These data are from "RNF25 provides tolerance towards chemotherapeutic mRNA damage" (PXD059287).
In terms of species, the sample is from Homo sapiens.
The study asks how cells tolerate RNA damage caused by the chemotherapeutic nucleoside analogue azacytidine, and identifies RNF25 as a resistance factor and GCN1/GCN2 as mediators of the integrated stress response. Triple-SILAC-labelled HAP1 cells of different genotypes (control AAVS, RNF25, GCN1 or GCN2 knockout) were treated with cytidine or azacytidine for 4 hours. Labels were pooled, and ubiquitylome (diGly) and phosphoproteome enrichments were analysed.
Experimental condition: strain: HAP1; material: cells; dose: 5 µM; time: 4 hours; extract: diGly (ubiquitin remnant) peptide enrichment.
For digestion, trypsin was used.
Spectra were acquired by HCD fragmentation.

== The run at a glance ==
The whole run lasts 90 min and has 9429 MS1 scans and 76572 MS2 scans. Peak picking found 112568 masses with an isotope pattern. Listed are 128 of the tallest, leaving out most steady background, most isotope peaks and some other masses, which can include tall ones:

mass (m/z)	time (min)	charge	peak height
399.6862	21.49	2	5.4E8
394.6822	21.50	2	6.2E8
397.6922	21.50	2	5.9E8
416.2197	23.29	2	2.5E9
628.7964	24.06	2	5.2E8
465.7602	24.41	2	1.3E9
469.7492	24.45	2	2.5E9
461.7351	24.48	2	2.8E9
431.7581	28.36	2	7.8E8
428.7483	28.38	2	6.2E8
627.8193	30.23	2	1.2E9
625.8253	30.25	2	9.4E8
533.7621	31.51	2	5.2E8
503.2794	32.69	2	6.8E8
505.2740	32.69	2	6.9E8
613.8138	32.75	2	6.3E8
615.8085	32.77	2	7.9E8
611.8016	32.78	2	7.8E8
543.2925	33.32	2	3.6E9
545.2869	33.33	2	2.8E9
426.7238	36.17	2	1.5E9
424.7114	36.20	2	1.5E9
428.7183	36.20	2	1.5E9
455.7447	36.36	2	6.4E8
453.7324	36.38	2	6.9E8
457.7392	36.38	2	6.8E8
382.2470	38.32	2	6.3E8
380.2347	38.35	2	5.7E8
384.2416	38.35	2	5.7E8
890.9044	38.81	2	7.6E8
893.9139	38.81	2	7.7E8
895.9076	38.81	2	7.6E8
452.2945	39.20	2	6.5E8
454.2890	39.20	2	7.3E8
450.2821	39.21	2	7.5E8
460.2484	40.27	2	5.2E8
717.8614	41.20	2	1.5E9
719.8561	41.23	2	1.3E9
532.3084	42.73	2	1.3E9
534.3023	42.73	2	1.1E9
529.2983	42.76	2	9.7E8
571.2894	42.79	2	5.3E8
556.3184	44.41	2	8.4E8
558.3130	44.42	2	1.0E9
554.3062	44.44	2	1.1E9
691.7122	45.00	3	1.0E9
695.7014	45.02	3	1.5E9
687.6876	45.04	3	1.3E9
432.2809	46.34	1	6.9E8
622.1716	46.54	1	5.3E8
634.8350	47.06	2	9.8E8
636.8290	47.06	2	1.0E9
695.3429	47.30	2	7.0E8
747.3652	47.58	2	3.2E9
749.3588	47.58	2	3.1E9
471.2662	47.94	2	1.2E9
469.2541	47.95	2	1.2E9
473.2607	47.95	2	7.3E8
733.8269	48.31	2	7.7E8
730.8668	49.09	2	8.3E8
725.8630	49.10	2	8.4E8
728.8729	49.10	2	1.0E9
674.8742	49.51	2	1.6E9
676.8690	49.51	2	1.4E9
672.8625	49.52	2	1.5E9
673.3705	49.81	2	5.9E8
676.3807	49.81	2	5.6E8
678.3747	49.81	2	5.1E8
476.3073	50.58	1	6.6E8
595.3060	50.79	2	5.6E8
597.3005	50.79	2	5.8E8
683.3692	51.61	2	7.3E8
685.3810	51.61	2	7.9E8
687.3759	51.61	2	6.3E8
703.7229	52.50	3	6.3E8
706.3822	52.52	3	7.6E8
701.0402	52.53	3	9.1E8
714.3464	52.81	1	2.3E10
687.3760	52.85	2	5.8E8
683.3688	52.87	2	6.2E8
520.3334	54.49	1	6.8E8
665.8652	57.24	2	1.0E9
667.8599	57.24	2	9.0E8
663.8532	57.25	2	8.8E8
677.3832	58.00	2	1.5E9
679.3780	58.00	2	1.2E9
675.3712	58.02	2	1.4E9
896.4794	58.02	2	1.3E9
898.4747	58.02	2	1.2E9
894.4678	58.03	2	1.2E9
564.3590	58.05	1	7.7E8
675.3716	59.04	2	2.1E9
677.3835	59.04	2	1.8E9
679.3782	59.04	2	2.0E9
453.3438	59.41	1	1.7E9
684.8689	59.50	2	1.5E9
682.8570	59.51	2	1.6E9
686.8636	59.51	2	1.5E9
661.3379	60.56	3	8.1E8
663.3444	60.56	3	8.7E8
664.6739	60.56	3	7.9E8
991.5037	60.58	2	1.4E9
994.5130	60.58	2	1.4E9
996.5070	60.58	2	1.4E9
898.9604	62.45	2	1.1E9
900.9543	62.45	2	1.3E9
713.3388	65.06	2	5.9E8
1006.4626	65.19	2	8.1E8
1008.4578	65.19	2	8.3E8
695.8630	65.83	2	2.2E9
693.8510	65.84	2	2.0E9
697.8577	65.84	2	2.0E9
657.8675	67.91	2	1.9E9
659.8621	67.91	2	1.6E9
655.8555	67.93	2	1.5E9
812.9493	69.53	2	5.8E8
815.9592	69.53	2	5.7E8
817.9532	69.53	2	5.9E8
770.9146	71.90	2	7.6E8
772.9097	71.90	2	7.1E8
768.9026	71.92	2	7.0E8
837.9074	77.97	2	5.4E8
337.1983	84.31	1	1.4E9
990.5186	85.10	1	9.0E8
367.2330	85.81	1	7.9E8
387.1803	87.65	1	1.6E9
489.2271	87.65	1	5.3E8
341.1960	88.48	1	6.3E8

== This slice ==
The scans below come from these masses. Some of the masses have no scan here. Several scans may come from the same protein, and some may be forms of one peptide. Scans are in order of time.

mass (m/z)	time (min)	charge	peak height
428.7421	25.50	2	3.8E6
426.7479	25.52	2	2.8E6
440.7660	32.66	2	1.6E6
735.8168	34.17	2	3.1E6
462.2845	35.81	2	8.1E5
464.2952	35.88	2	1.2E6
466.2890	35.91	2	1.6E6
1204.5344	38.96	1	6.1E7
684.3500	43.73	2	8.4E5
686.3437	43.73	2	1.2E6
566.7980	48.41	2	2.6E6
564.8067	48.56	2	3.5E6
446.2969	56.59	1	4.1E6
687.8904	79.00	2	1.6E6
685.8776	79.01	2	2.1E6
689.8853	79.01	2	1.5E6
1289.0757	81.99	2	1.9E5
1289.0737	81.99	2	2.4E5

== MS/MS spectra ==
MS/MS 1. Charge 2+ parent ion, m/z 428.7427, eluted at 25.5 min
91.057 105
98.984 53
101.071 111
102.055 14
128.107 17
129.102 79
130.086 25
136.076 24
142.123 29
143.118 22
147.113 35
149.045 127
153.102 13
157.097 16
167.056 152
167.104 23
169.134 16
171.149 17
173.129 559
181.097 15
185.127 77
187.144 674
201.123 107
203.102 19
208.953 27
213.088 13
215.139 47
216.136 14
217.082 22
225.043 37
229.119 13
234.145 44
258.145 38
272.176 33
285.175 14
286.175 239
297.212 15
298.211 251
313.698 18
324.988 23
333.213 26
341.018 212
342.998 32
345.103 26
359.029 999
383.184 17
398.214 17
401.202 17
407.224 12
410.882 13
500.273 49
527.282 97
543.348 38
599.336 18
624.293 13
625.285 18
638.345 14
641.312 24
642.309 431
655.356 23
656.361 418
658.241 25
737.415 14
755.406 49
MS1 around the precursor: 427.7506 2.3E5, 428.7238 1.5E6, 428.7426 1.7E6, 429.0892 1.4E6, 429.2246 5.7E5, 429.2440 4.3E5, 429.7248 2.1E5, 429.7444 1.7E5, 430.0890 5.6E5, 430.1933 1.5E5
Proposed sequence: TVGVVDTR(+10.01) - 0.99
Assigned peaks:
91.057 105 ?
98.984 53 ?
101.071 111 ?
102.055 14 ?
128.107 17 ?
129.102 79 ?
130.086 25 ?
136.076 24 ?
142.123 29 ?
143.118 22 ?
147.113 35 ?
149.045 127 ?
153.102 13 ?
157.097 16 ?
167.056 152 ?
167.104 23 ?
169.134 16 ?
171.149 17 ?
173.129 559 a2
181.097 15 ?
185.127 77 y1
187.144 674 ?
201.123 107 b2
203.102 19 ?
208.953 27 ?
213.088 13 ?
215.139 47 ?
216.136 14 ?
217.082 22 ?
225.043 37 ?
229.119 13 ?
234.145 44 ?
258.145 38 b3
272.176 33 ?
285.175 14 ?
286.175 239 y2
297.212 15 ?
298.211 251 ?
313.698 18 ?
324.988 23 ?
333.213 26 ?
341.018 212 ?
342.998 32 ?
345.103 26 ?
359.029 999 ?
383.184 17 ?
398.214 17 ?
401.202 17 y3
407.224 12 ?
410.882 13 ?
500.273 49 y4
527.282 97 ?
543.348 38 ?
599.336 18 y5
624.293 13 ?
625.285 18 ?
638.345 14 y6-H2O
641.312 24 ?
642.309 431 ?
655.356 23 ?
656.361 418 y6
658.241 25 ?
737.415 14 y7-H2O
755.406 49 ?

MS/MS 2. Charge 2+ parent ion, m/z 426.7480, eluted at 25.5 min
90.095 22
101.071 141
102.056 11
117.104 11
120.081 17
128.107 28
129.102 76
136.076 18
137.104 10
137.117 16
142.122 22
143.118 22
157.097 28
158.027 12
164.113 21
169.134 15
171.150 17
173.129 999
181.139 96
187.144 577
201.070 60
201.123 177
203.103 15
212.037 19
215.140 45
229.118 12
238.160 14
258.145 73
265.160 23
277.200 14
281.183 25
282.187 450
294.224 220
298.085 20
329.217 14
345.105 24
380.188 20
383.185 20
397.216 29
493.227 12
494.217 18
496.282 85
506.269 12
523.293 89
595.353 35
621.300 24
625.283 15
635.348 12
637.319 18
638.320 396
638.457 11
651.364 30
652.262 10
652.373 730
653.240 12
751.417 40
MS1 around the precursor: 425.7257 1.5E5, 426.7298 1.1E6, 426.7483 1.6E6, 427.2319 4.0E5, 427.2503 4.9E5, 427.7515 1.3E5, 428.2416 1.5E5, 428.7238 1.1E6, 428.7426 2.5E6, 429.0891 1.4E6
Compared with scan 1, the neutral mass is about 3.99 Da lighter. The peaks in common include scan 1's b2 and b3. Shifted by that mass: scan 1's y1 to 181.139, y2 to 282.187, y3 to 397.216, y4 to 496.282, y5 to 595.353.
Proposed sequence: TVGVVDTR(+6.02) - 0.99
Assigned peaks:
90.095 22 ?
101.071 141 ?
102.056 11 ?
117.104 11 ?
120.081 17 ?
128.107 28 ?
129.102 76 internal-VG-CO
136.076 18 ?
137.104 10 ?
137.117 16 ?
142.122 22 ?
143.118 22 ?
157.097 28 internal-VG
158.027 12 ?
164.113 21 y1-NH3
169.134 15 ?
171.150 17 ?
173.129 999 a2
181.139 96 y1
187.144 577 ?
201.070 60 ?
201.123 177 b2
203.103 15 ?
212.037 19 ?
215.140 45 ?
229.118 12 ?
238.160 14 ?
258.145 73 b3
265.160 23 y2-NH3
277.200 14 ?
281.183 25 ?
282.187 450 y2
294.224 220 ?
298.085 20 ?
329.217 14 ?
345.105 24 ?
380.188 20 y3-NH3
383.185 20 ?
397.216 29 y3
493.227 12 ?
494.217 18 ?
496.282 85 y4
506.269 12 ?
523.293 89 ?
595.353 35 y5
621.300 24 ?
625.283 15 ?
635.348 12 y6-NH3
637.319 18 ?
638.320 396 ?
638.457 11 ?
651.364 30 ?
652.262 10 ?
652.373 730 y6
653.240 12 ?
751.417 40 ?

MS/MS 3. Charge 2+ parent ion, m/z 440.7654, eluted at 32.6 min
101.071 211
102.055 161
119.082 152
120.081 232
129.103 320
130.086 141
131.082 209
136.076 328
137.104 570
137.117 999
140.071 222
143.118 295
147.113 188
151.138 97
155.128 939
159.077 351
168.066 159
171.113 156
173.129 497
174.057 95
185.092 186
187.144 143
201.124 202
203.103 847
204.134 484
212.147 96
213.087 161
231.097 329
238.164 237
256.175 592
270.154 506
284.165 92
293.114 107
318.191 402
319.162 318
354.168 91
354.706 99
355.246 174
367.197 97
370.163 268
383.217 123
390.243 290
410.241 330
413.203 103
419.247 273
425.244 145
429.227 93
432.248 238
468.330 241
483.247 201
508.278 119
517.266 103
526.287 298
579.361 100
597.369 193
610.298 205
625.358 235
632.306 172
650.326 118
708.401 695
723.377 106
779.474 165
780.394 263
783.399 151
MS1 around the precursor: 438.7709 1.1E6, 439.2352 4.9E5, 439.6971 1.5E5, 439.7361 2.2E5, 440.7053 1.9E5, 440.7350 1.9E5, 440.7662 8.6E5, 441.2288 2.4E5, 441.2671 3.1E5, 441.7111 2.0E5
Proposed sequence: TVDPLLSK(+8.01) - 0.95
Assigned peaks:
101.071 211 ?
102.055 161 ?
119.082 152 ?
120.081 232 ?
129.103 320 ?
130.086 141 ?
131.082 209 ?
136.076 328 ?
137.104 570 ?
137.117 999 y1-H2O
140.071 222 ?
143.118 295 ?
147.113 188 ?
151.138 97 ?
155.128 939 y1
159.077 351 ?
168.066 159 ?
171.113 156 ?
173.129 497 a2
174.057 95 ?
185.092 186 ?
187.144 143 ?
201.124 202 b2
203.103 847 ?
204.134 484 ?
212.147 96 ?
213.087 161 ?
231.097 329 ?
238.164 237 ?
256.175 592 ?
270.154 506 ?
284.165 92 ?
293.114 107 ?
318.191 402 ?
319.162 318 ?
354.168 91 ?
354.706 99 ?
355.246 174 y3
367.197 97 ?
370.163 268 ?
383.217 123 ?
390.243 290 y7^2+
410.241 330 ?
413.203 103 b4
419.247 273 ?
425.244 145 internal-VDPL
429.227 93 ?
432.248 238 parent-NH3^2+
468.330 241 y4
483.247 201 ?
508.278 119 b5-H2O
517.266 103 ?
526.287 298 b5
579.361 100 ?
597.369 193 ?
610.298 205 ?
625.358 235 ?
632.306 172 ?
650.326 118 ?
708.401 695 b7-H2O
723.377 106 ?
779.474 165 y7
780.394 263 ?
783.399 151 ?

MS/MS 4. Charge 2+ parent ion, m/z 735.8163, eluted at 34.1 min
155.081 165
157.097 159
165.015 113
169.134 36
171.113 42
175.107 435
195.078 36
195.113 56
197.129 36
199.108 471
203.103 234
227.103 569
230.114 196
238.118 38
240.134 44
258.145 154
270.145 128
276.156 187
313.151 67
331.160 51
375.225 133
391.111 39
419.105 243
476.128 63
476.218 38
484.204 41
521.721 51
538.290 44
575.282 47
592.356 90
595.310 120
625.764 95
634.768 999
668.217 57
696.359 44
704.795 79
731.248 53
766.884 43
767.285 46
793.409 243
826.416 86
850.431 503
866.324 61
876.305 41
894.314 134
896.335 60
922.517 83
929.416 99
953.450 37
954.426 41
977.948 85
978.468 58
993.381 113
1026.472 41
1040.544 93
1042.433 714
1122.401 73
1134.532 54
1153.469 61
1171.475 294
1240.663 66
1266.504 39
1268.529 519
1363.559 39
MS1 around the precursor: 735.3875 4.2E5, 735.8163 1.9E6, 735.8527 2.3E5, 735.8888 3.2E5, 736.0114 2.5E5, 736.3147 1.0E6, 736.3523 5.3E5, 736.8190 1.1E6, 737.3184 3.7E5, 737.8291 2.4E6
Proposed sequence: none found

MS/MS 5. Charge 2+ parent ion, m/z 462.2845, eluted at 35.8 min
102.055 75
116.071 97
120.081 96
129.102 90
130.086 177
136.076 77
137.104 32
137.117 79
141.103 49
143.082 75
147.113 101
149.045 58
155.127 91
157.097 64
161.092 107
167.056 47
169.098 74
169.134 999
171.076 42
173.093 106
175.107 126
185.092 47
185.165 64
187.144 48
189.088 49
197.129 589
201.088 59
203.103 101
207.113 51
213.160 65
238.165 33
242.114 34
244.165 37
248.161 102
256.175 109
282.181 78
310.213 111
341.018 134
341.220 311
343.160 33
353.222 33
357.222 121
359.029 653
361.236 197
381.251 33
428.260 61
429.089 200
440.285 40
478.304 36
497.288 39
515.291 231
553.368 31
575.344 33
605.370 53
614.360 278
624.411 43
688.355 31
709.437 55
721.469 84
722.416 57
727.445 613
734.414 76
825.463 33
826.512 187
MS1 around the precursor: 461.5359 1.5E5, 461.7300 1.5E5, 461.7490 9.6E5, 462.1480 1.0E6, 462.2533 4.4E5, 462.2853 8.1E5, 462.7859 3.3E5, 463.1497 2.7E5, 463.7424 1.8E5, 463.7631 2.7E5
Proposed sequence: TTPAIVPPK - 0.99
Assigned peaks:
102.055 75 ?
116.071 97 ?
120.081 96 ?
129.102 90 y1-H2O
130.086 177 y1-NH3
136.076 77 ?
137.104 32 ?
137.117 79 ?
141.103 49 ?
143.082 75 ?
147.113 101 y1
149.045 58 ?
155.127 91 ?
157.097 64 ?
161.092 107 ?
167.056 47 ?
169.098 74 ?
169.134 999 ?
171.076 42 ?
173.093 106 ?
175.107 126 a2
185.092 47 b2-H2O
185.165 64 ?
187.144 48 ?
189.088 49 ?
197.129 589 ?
201.088 59 ?
203.103 101 b2
207.113 51 ?
213.160 65 ?
238.165 33 ?
242.114 34 ?
244.165 37 y2
248.161 102 ?
256.175 109 ?
282.181 78 ?
310.213 111 ?
341.018 134 ?
341.220 311 y3
343.160 33 ?
353.222 33 ?
357.222 121 ?
359.029 653 ?
361.236 197 y7^2+
381.251 33 ?
428.260 61 ?
429.089 200 ?
440.285 40 y4
478.304 36 ?
497.288 39 ?
515.291 231 ?
553.368 31 y5
575.344 33 ?
605.370 53 ?
614.360 278 ?
624.411 43 y6
688.355 31 ?
709.437 55 ?
721.469 84 y7
722.416 57 ?
727.445 613 ?
734.414 76 ?
825.463 33 ?
826.512 187 ?

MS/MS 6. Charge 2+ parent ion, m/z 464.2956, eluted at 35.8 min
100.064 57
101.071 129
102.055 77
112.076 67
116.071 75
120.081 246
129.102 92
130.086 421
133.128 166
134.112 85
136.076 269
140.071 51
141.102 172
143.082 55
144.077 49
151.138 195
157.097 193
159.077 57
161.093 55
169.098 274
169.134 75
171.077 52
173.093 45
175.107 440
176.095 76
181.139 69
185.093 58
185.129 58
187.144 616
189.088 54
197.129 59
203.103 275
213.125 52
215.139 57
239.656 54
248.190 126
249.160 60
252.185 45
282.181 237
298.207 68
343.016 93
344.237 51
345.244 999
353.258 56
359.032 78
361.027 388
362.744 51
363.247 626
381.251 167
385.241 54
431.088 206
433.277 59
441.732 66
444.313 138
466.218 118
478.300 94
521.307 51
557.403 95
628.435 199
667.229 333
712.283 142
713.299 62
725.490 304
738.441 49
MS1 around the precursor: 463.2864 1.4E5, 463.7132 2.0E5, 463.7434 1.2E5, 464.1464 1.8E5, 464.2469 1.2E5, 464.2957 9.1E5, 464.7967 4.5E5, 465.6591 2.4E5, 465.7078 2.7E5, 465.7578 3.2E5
Compared with scan 5, the neutral mass is about 4.02 Da heavier. Recurring here: scan 5's b2. Moved by the same mass: that scan's y1 to 151.138, y2 to 248.190, y3 to 345.244, y4 to 444.313, y5 to 557.403.
Proposed sequence: TTPAIVPPK(+4.03) - 0.99
Assigned peaks:
100.064 57 ?
101.071 129 ?
102.055 77 ?
112.076 67 ?
116.071 75 ?
120.081 246 ?
129.102 92 ?
130.086 421 ?
133.128 166 y1-H2O
134.112 85 y1-NH3
136.076 269 ?
140.071 51 ?
141.102 172 ?
143.082 55 ?
144.077 49 ?
151.138 195 y1
157.097 193 ?
159.077 57 ?
161.093 55 ?
169.098 274 ?
169.134 75 ?
171.077 52 ?
173.093 45 ?
175.107 440 a2
176.095 76 ?
181.139 69 ?
185.093 58 b2-H2O
185.129 58 ?
187.144 616 ?
189.088 54 ?
197.129 59 ?
203.103 275 b2
213.125 52 ?
215.139 57 ?
239.656 54 ?
248.190 126 y2
249.160 60 ?
252.185 45 ?
282.181 237 internal-PAI
298.207 68 ?
343.016 93 ?
344.237 51 ?
345.244 999 y3
353.258 56 ?
359.032 78 ?
361.027 388 ?
362.744 51 ?
363.247 626 y7^2+
381.251 167 internal-PAIV
385.241 54 ?
431.088 206 ?
433.277 59 ?
441.732 66 ?
444.313 138 y4
466.218 118 ?
478.300 94 internal-PAIVP
521.307 51 ?
557.403 95 y5
628.435 199 y6
667.229 333 ?
712.283 142 ?
713.299 62 ?
725.490 304 y7
738.441 49 ?

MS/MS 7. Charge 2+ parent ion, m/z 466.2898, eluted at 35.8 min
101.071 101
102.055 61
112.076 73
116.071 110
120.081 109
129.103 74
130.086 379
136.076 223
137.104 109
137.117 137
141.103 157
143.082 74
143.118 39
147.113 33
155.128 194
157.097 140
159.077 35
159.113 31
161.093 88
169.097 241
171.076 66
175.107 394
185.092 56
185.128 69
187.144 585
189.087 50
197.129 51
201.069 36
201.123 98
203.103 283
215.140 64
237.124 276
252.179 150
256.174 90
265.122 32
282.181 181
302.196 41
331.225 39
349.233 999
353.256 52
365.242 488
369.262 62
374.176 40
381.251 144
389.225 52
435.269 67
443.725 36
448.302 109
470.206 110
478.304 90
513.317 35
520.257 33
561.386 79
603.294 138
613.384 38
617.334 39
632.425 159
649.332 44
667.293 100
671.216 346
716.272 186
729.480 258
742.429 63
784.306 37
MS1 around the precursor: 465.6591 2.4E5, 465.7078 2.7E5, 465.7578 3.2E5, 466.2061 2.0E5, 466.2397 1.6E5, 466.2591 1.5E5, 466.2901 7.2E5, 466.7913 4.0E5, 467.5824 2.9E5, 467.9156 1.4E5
Relative to scan 5, the neutral mass is about 8.01 Da heavier. Shared peaks include that scan's b2. Shifted by that mass: scan 5's y1 to 155.128, y2 to 252.179, y3 to 349.233, y4 to 448.302, y5 to 561.386.
Proposed sequence: TTPAIVPPK(+8.01) - 0.99
Assigned peaks:
101.071 101 ?
102.055 61 ?
112.076 73 ?
116.071 110 ?
120.081 109 ?
129.103 74 ?
130.086 379 ?
136.076 223 ?
137.104 109 ?
137.117 137 y1-H2O
141.103 157 ?
143.082 74 ?
143.118 39 ?
147.113 33 ?
155.128 194 y1
157.097 140 ?
159.077 35 ?
159.113 31 ?
161.093 88 ?
169.097 241 ?
171.076 66 ?
175.107 394 a2
185.092 56 b2-H2O
185.128 69 ?
187.144 585 ?
189.087 50 ?
197.129 51 ?
201.069 36 ?
201.123 98 ?
203.103 283 b2
215.140 64 ?
237.124 276 ?
252.179 150 y2
256.174 90 ?
265.122 32 ?
282.181 181 internal-PAI
302.196 41 ?
331.225 39 y3-H2O
349.233 999 y3
353.256 52 ?
365.242 488 y7^2+
369.262 62 ?
374.176 40 ?
381.251 144 internal-PAIV
389.225 52 ?
435.269 67 ?
443.725 36 ?
448.302 109 y4
470.206 110 ?
478.304 90 internal-PAIVP
513.317 35 ?
520.257 33 ?
561.386 79 y5
603.294 138 ?
613.384 38 ?
617.334 39 ?
632.425 159 y6
649.332 44 ?
667.293 100 ?
671.216 346 ?
716.272 186 ?
729.480 258 y7
742.429 63 ?
784.306 37 ?

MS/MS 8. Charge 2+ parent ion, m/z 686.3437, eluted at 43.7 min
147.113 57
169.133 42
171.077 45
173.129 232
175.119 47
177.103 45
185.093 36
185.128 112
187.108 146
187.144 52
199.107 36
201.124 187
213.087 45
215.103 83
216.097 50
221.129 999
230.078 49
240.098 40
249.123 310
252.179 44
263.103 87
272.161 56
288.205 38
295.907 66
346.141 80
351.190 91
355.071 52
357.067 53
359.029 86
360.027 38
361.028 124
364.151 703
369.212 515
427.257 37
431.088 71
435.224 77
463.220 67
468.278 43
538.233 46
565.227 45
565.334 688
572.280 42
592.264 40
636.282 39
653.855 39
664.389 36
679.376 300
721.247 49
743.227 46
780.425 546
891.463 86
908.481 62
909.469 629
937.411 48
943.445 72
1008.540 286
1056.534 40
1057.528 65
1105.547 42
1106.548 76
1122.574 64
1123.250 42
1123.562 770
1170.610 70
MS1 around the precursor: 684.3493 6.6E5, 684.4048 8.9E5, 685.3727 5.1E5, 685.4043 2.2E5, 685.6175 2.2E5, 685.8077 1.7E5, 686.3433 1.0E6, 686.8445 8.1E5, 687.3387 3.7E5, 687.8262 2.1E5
Proposed sequence: TFDVETNPVPSR(+10.01) - 0.99
Assigned peaks:
147.113 57 ?
169.133 42 ?
171.077 45 ?
173.129 232 ?
175.119 47 ?
177.103 45 ?
185.093 36 internal-PS
185.128 112 y1
187.108 146 internal-DV-CO
187.144 52 ?
199.107 36 ?
201.124 187 ?
213.087 45 ?
215.103 83 internal-DV
216.097 50 internal-TN
221.129 999 a2
230.078 49 ?
240.098 40 ?
249.123 310 b2
252.179 44 ?
263.103 87 internal-FD
272.161 56 y2
288.205 38 ?
295.907 66 ?
346.141 80 b3-H2O
351.190 91 ?
355.071 52 ?
357.067 53 ?
359.029 86 ?
360.027 38 ?
361.028 124 ?
364.151 703 b3
369.212 515 y3
427.257 37 ?
431.088 71 ?
435.224 77 a4
463.220 67 b4
468.278 43 y4
538.233 46 ?
565.227 45 ?
565.334 688 y5
572.280 42 ?
592.264 40 b5
636.282 39 ?
653.855 39 ?
664.389 36 ?
679.376 300 y6
721.247 49 ?
743.227 46 ?
780.425 546 y7
891.463 86 y8-H2O
908.481 62 ?
909.469 629 y8
937.411 48 ?
943.445 72 ?
1008.540 286 y9
1056.534 40 ?
1057.528 65 ?
1105.547 42 y10-H2O
1106.548 76 y10-NH3
1122.574 64 ?
1123.250 42 ?
1123.562 770 y10
1170.610 70 ?

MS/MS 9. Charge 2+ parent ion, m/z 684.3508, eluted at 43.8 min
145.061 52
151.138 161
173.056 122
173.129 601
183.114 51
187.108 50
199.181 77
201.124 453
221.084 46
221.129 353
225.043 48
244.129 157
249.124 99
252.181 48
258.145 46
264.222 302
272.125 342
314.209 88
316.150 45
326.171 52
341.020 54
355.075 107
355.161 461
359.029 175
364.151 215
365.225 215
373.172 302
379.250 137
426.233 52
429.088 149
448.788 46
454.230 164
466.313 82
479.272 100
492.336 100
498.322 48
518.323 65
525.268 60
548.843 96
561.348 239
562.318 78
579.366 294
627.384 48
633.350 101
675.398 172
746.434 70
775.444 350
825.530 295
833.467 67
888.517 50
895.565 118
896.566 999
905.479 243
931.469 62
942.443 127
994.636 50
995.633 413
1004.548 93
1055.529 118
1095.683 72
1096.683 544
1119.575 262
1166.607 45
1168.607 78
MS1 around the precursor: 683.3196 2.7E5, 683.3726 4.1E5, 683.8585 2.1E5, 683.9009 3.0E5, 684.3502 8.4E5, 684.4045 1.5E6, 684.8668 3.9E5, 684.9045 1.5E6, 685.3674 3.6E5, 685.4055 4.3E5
Against scan 8, the neutral mass is about 3.99 Da lighter. Shared peaks include scan 8's b2 and b3. Moved by the same mass: scan 8's y3 to 365.225, y5 to 561.348, y8 to 905.479, y9 to 1004.548, y10 to 1119.575.
Proposed sequence: TFDVETNPVPSR(+6.02) - 0.99
Assigned peaks:
145.061 52 ?
151.138 161 ?
173.056 122 ?
173.129 601 ?
183.114 51 ?
187.108 50 ?
199.181 77 ?
201.124 453 ?
221.084 46 ?
221.129 353 a2
225.043 48 ?
244.129 157 ?
249.124 99 b2
252.181 48 ?
258.145 46 ?
264.222 302 ?
272.125 342 ?
314.209 88 ?
316.150 45 ?
326.171 52 ?
341.020 54 ?
355.075 107 ?
355.161 461 ?
359.029 175 ?
364.151 215 b3
365.225 215 y3
373.172 302 ?
379.250 137 ?
426.233 52 ?
429.088 149 ?
448.788 46 ?
454.230 164 ?
466.313 82 ?
479.272 100 ?
492.336 100 ?
498.322 48 ?
518.323 65 ?
525.268 60 ?
548.843 96 ?
561.348 239 y5
562.318 78 ?
579.366 294 ?
627.384 48 ?
633.350 101 ?
675.398 172 ?
746.434 70 ?
775.444 350 ?
825.530 295 ?
833.467 67 ?
888.517 50 ?
895.565 118 ?
896.566 999 ?
905.479 243 y8
931.469 62 ?
942.443 127 ?
994.636 50 ?
995.633 413 ?
1004.548 93 y9
1055.529 118 ?
1095.683 72 ?
1096.683 544 ?
1119.575 262 y10
1166.607 45 ?
1168.607 78 ?

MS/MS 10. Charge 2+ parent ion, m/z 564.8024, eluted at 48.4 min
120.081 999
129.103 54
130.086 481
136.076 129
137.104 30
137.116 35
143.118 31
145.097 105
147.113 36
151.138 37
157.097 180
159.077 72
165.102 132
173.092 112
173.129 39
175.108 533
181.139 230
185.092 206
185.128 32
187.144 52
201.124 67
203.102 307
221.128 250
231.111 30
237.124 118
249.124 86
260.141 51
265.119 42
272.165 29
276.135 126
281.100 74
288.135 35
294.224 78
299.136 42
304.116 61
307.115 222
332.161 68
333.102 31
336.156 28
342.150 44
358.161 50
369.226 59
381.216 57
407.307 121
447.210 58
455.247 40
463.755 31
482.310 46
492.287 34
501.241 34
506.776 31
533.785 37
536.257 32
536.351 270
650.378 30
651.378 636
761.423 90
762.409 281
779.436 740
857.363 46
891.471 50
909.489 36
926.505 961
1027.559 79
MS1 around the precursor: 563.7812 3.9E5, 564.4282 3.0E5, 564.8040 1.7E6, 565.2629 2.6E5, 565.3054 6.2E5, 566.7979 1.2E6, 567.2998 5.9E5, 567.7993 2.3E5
Proposed sequence: TTFQDELIR(+6.02) - 0.99
Assigned peaks:
120.081 999 F immonium
129.103 54 ?
130.086 481 ?
136.076 129 ?
137.104 30 ?
137.116 35 ?
143.118 31 ?
145.097 105 ?
147.113 36 ?
151.138 37 ?
157.097 180 ?
159.077 72 ?
165.102 132 ?
173.092 112 ?
173.129 39 ?
175.108 533 a2
181.139 230 y1
185.092 206 b2-H2O
185.128 32 ?
187.144 52 ?
201.124 67 ?
203.102 307 b2
221.128 250 internal-TF-CO
231.111 30 internal-TF-H2O
237.124 118 ?
249.124 86 internal-TF
260.141 51 ?
265.119 42 ?
272.165 29 ?
276.135 126 internal-FQ
281.100 74 ?
288.135 35 ?
294.224 78 y2
299.136 42 ?
304.116 61 ?
307.115 222 ?
332.161 68 b3-H2O
333.102 31 ?
336.156 28 ?
342.150 44 ?
358.161 50 internal-DEL
369.226 59 ?
381.216 57 y6-H2O^2+
407.307 121 y3
447.210 58 ?
455.247 40 y7-NH3^2+
463.755 31 y7^2+
482.310 46 ?
492.287 34 ?
501.241 34 ?
506.776 31 ?
533.785 37 ?
536.257 32 ?
536.351 270 y4
650.378 30 ?
651.378 636 y5
761.423 90 y6-H2O
762.409 281 y6-NH3
779.436 740 y6
857.363 46 ?
891.471 50 ?
909.489 36 ?
926.505 961 y7
1027.559 79 y8

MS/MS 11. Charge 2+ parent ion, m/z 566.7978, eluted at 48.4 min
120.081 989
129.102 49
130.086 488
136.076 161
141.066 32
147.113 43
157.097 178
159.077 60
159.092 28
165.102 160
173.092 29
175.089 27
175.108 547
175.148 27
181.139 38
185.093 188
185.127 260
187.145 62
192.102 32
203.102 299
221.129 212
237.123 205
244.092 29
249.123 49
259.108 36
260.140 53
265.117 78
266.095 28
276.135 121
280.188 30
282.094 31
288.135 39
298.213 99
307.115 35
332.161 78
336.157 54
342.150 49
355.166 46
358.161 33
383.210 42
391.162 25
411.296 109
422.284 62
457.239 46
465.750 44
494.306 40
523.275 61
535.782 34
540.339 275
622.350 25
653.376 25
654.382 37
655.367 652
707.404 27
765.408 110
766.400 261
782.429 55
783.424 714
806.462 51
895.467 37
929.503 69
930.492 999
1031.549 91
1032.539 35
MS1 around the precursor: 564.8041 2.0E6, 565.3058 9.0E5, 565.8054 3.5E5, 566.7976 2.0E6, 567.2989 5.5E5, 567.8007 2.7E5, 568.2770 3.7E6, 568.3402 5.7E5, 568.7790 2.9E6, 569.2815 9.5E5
Relative to scan 10, the neutral mass is about 3.99 Da heavier. Recurring here: that scan's b2. Moved by the same mass: scan 10's y1 to 185.127, y2 to 298.213, y3 to 411.296, y4 to 540.339, y5 to 655.367.
Proposed sequence: TTFQDELIR(+10.01) - 0.99
Assigned peaks:
120.081 989 F immonium
129.102 49 ?
130.086 488 ?
136.076 161 ?
141.066 32 ?
147.113 43 ?
157.097 178 ?
159.077 60 ?
159.092 28 ?
165.102 160 ?
173.092 29 ?
175.089 27 ?
175.108 547 a2
175.148 27 ?
181.139 38 ?
185.093 188 b2-H2O
185.127 260 y1
187.145 62 ?
192.102 32 ?
203.102 299 b2
221.129 212 internal-TF-CO
237.123 205 ?
244.092 29 internal-QD
249.123 49 internal-TF
259.108 36 ?
260.140 53 ?
265.117 78 ?
266.095 28 ?
276.135 121 internal-FQ
280.188 30 ?
282.094 31 ?
288.135 39 ?
298.213 99 y2
307.115 35 ?
332.161 78 b3-H2O
336.157 54 ?
342.150 49 ?
355.166 46 ?
358.161 33 internal-DEL
383.210 42 y6-H2O^2+
391.162 25 internal-FQD
411.296 109 y3
422.284 62 ?
457.239 46 y7-NH3^2+
465.750 44 y7^2+
494.306 40 ?
523.275 61 ?
535.782 34 ?
540.339 275 y4
622.350 25 ?
653.376 25 ?
654.382 37 ?
655.367 652 y5
707.404 27 ?
765.408 110 y6-H2O
766.400 261 y6-NH3
782.429 55 ?
783.424 714 y6
806.462 51 ?
895.467 37 ?
929.503 69 ?
930.492 999 y7
1031.549 91 y8
1032.539 35 ?

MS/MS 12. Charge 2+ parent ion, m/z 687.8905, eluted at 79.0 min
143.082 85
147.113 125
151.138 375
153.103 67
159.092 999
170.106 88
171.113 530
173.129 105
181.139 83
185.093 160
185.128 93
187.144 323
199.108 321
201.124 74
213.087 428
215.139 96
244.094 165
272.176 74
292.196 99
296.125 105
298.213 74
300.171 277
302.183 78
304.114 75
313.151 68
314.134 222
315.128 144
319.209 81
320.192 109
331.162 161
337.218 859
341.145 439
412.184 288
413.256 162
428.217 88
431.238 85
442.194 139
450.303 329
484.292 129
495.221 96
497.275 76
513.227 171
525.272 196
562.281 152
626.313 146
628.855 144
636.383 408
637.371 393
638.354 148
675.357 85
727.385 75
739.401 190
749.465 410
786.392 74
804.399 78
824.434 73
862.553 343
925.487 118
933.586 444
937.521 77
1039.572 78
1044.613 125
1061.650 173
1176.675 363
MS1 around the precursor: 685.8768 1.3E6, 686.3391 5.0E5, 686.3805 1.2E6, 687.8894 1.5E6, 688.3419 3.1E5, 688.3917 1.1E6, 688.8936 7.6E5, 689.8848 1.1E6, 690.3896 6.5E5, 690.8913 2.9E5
Proposed sequence: TPDQAILWLWK(+4.03) - 0.99
Assigned peaks:
143.082 85 ?
147.113 125 ?
151.138 375 y1
153.103 67 ?
159.092 999 W immonium
170.106 88 ?
171.113 530 a2
173.129 105 ?
181.139 83 ?
185.093 160 internal-PD-CO
185.128 93 internal-AI
187.144 323 ?
199.108 321 b2
201.124 74 ?
213.087 428 internal-PD
215.139 96 ?
244.094 165 internal-DQ
272.176 74 internal-LW-CO
292.196 99 ?
296.125 105 b3-H2O
298.213 74 internal-AIL
300.171 277 internal-LW
302.183 78 ?
304.114 75 ?
313.151 68 ?
314.134 222 b3
315.128 144 internal-DQA
319.209 81 y2-H2O
320.192 109 y2-NH3
331.162 161 ?
337.218 859 y2
341.145 439 internal-PDQ
412.184 288 internal-PDQA
413.256 162 internal-ILW
428.217 88 internal-DQAI
431.238 85 ?
442.194 139 b4
450.303 329 y3
484.292 129 internal-AILW
495.221 96 b5-H2O
497.275 76 ?
513.227 171 b5
525.272 196 internal-PDQAI
562.281 152 ?
626.313 146 b6
628.855 144 y10-NH3^2+
636.383 408 y4
637.371 393 y10^2+
638.354 148 internal-PDQAIL
675.357 85 ?
727.385 75 ?
739.401 190 b7
749.465 410 y5
786.392 74 ?
804.399 78 ?
824.434 73 ?
862.553 343 y6
925.487 118 b8
933.586 444 y7
937.521 77 ?
1039.572 78 ?
1044.613 125 y8-NH3
1061.650 173 y8
1176.675 363 y9

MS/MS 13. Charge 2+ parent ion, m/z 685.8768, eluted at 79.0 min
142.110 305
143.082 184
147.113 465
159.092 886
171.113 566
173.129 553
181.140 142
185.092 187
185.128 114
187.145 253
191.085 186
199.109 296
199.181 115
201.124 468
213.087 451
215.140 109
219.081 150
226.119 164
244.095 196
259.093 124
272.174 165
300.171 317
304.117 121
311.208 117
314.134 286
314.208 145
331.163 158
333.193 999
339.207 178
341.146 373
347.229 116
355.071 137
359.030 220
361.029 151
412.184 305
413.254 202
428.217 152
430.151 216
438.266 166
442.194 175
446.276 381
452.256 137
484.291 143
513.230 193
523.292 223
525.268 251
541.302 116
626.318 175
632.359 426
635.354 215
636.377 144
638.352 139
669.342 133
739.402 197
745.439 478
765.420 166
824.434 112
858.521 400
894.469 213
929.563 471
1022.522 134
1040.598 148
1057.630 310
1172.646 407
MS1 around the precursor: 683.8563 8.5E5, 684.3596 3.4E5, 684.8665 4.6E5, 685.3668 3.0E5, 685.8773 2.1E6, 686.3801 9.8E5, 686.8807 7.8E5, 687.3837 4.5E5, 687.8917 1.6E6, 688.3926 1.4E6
Compared with scan 12, this peptide measures about 4.03 Da lighter. The peaks in common include scan 12's b2, b3, b4, b5, b6 and b7. Shifted by that mass: scan 12's y1 to 147.113, y2 to 333.193, y3 to 446.276, y4 to 632.359, y5 to 745.439.
Proposed sequence: TPDQAILWLWK - 0.99
Assigned peaks:
142.110 305 ?
143.082 184 ?
147.113 465 y1
159.092 886 W immonium
171.113 566 a2
173.129 553 ?
181.140 142 ?
185.092 187 internal-PD-CO
185.128 114 internal-AI
187.145 253 ?
191.085 186 ?
199.109 296 b2
199.181 115 ?
201.124 468 ?
213.087 451 internal-PD
215.140 109 ?
219.081 150 ?
226.119 164 ?
244.095 196 internal-DQ
259.093 124 ?
272.174 165 internal-LW-CO
300.171 317 internal-LW
304.117 121 ?
311.208 117 ?
314.134 286 b3
314.208 145 ?
331.163 158 ?
333.193 999 y2
339.207 178 ?
341.146 373 internal-PDQ
347.229 116 ?
355.071 137 ?
359.030 220 ?
361.029 151 ?
412.184 305 internal-PDQA
413.254 202 internal-ILW
428.217 152 internal-DQAI
430.151 216 ?
438.266 166 ?
442.194 175 b4
446.276 381 y3
452.256 137 ?
484.291 143 internal-AILW
513.230 193 b5
523.292 223 ?
525.268 251 internal-PDQAI
541.302 116 ?
626.318 175 b6
632.359 426 y4
635.354 215 y10^2+
636.377 144 ?
638.352 139 internal-PDQAIL
669.342 133 ?
739.402 197 b7
745.439 478 y5
765.420 166 ?
824.434 112 ?
858.521 400 y6
894.469 213 ?
929.563 471 y7
1022.522 134 ?
1040.598 148 y8-NH3
1057.630 310 y8
1172.646 407 y9

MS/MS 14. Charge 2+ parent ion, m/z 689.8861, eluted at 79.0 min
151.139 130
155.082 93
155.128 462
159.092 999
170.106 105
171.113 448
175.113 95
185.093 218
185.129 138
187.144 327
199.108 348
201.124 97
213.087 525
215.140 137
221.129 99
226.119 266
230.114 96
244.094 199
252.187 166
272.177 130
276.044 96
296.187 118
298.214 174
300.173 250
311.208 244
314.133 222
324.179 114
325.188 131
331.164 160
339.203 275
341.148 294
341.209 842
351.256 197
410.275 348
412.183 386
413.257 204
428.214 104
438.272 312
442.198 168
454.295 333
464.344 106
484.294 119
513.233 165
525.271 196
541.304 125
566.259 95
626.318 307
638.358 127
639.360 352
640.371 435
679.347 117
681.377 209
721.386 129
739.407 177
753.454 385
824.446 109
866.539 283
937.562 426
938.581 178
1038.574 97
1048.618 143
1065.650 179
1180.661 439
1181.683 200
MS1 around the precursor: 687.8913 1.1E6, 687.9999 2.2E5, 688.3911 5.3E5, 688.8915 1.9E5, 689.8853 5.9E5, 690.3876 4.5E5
Relative to scan 13, this peptide measures about 8.02 Da heavier. Shared peaks include scan 13's b2, b3, b4, b5, b6 and b7. Shifted by that mass: that scan's y1 to 155.128, y2 to 341.209, y3 to 454.295, y4 to 640.371, y5 to 753.454.
Proposed sequence: TPDQAILWLWK(+8.01) - 0.99
Assigned peaks:
151.139 130 ?
155.082 93 ?
155.128 462 y1
159.092 999 W immonium
170.106 105 ?
171.113 448 a2
175.113 95 ?
185.093 218 internal-PD-CO
185.129 138 internal-AI
187.144 327 ?
199.108 348 b2
201.124 97 ?
213.087 525 internal-PD
215.140 137 ?
221.129 99 ?
226.119 266 ?
230.114 96 ?
244.094 199 internal-DQ
252.187 166 ?
272.177 130 internal-LW-CO
276.044 96 ?
296.187 118 ?
298.214 174 internal-AIL
300.173 250 internal-LW
311.208 244 ?
314.133 222 b3
324.179 114 y2-NH3
325.188 131 ?
331.164 160 ?
339.203 275 ?
341.148 294 internal-PDQ
341.209 842 y2
351.256 197 ?
410.275 348 ?
412.183 386 internal-PDQA
413.257 204 internal-ILW
428.214 104 internal-DQAI
438.272 312 ?
442.198 168 b4
454.295 333 y3
464.344 106 ?
484.294 119 internal-AILW
513.233 165 b5
525.271 196 internal-PDQAI
541.304 125 ?
566.259 95 ?
626.318 307 b6
638.358 127 internal-PDQAIL
639.360 352 y10^2+
640.371 435 y4
679.347 117 ?
681.377 209 parent-NH3^2+
721.386 129 b7-H2O
739.407 177 b7
753.454 385 y5
824.446 109 ?
866.539 283 y6
937.562 426 y7
938.581 178 ?
1038.574 97 b9
1048.618 143 y8-NH3
1065.650 179 y8
1180.661 439 y9
1181.683 200 ?

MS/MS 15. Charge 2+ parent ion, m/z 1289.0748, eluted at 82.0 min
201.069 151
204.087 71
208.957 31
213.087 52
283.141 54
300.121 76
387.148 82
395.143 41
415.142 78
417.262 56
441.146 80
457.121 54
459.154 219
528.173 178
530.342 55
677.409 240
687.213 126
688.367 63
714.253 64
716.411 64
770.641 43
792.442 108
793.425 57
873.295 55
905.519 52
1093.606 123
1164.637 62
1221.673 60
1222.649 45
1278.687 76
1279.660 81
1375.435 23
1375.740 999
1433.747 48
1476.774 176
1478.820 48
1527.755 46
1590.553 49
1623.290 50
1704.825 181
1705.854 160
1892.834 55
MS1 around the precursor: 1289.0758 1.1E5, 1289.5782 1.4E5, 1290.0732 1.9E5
Proposed sequence: [+42.0106]-STC[+125.0477]C[+125.0477]WC[+125.0477]TPGGASTIDFLK[+114.0429]R - 0.90
Assigned peaks:
201.069 151 ?
204.087 71 ?
208.957 31 ?
213.087 52 b2-H2O
283.141 54 internal-PGGA
300.121 76 ?
387.148 82 internal-C[+125.0477]W-CO
395.143 41 ?
415.142 78 internal-C[+125.0477]W
417.262 56 y2
441.146 80 b3-H2O
457.121 54 internal-C[+125.0477]C[+125.0477]
459.154 219 b3
528.173 178 ?
530.342 55 y3
677.409 240 y4
687.213 126 b4
688.367 63 y12^2+
714.253 64 ?
716.411 64 ?
770.641 43 ?
792.442 108 y5
793.425 57 ?
873.295 55 b5
905.519 52 y6
1093.606 123 y8
1164.637 62 y9
1221.673 60 y10
1222.649 45 ?
1278.687 76 y11
1279.660 81 ?
1375.435 23 ?
1375.740 999 y12
1433.747 48 ?
1476.774 176 y13
1478.820 48 ?
1527.755 46 ?
1590.553 49 ?
1623.290 50 ?
1704.825 181 y14
1705.854 160 ?
1892.834 55 ?

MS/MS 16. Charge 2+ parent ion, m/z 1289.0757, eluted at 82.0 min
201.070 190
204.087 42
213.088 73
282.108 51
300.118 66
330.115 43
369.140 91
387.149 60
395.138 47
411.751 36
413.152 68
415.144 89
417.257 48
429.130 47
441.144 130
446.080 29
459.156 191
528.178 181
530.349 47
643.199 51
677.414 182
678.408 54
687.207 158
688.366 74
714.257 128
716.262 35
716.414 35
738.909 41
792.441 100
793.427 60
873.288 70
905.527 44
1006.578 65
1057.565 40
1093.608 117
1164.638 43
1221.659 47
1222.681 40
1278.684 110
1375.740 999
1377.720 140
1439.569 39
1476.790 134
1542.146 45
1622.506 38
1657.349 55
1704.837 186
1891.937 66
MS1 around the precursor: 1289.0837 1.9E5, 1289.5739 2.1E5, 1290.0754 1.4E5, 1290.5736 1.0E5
Same precursor as scan 15 and at about the same time. Shared peaks include scan 15's y8, y9, y10, y11, y12, y12^2+, y13 and y14.
Proposed sequence: [+42.0106]-STC[+125.0477]C[+125.0477]WC[+125.0477]TPGGASTIDFLK[+114.0429]R - 0.90
Assigned peaks:
201.070 190 ?
204.087 42 ?
213.088 73 b2-H2O
282.108 51 ?
300.118 66 ?
330.115 43 internal-TC[+125.0477]
369.140 91 ?
387.149 60 internal-C[+125.0477]W-CO
395.138 47 ?
411.751 36 ?
413.152 68 ?
415.144 89 internal-C[+125.0477]W
417.257 48 y2
429.130 47 ?
441.144 130 b3-H2O
446.080 29 ?
459.156 191 b3
528.178 181 ?
530.349 47 y3
643.199 51 internal-C[+125.0477]C[+125.0477]W
677.414 182 y4
678.408 54 ?
687.207 158 b4
688.366 74 y12^2+
714.257 128 ?
716.262 35 ?
716.414 35 ?
738.909 41 ?
792.441 100 y5
793.427 60 ?
873.288 70 b5
905.527 44 y6
1006.578 65 y7
1057.565 40 ?
1093.608 117 y8
1164.638 43 y9
1221.659 47 y10
1222.681 40 ?
1278.684 110 y11
1375.740 999 y12
1377.720 140 ?
1439.569 39 ?
1476.790 134 y13
1542.146 45 ?
1622.506 38 ?
1657.349 55 ?
1704.837 186 y14
1891.937 66 ?

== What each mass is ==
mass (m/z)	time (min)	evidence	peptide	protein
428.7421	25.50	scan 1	TVGVVDTR(+10.01)	SETX
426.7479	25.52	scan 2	TVGVVDTR(+6.02)	SETX
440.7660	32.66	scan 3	TVDPLLSK(+8.01)	MAP9
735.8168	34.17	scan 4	unknown	-
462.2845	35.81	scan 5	TTPAIVPPK	SETX
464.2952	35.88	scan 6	TTPAIVPPK(+4.03)	SETX
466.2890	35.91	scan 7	TTPAIVPPK(+8.01)	SETX
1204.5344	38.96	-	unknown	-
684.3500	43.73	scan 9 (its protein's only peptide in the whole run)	TFDVETNPVPSR(+6.02)	ZNF12 (rests on one peptide)
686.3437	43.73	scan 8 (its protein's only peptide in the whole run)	TFDVETNPVPSR(+10.01)	ZNF12 (rests on one peptide)
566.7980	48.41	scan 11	TTFQDELIR(+10.01)	MAP9
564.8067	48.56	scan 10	TTFQDELIR(+6.02)	MAP9
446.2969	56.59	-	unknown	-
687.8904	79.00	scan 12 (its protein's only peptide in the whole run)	TPDQAILWLWK(+4.03)	QSOX2 (rests on one peptide)
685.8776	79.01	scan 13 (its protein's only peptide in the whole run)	TPDQAILWLWK	QSOX2 (rests on one peptide)
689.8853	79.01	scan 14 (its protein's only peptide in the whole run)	TPDQAILWLWK(+8.01)	QSOX2 (rests on one peptide)
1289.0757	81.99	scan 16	[+42.0106]-STC[+125.0477]C[+125.0477]WC[+125.0477]TPGGASTIDFLK[+114.0429]R	SETX
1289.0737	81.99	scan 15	[+42.0106]-STC[+125.0477]C[+125.0477]WC[+125.0477]TPGGASTIDFLK[+114.0429]R	SETX

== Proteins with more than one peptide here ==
- Scans 1, 2, 5, 6, 7, 15 and 16: 3 peptides of Probable helicase senataxin (SETX, Q7Z333). These scans cover residues 2-20, 1264-1272 and 1316-1323 of its 2677 residues.
- Scans 3, 10 and 11: 2 peptides of Microtubule-associated protein 9 (MAP9, Q49MG5). These scans cover residues 22-30 and 328-335 of its 647 residues.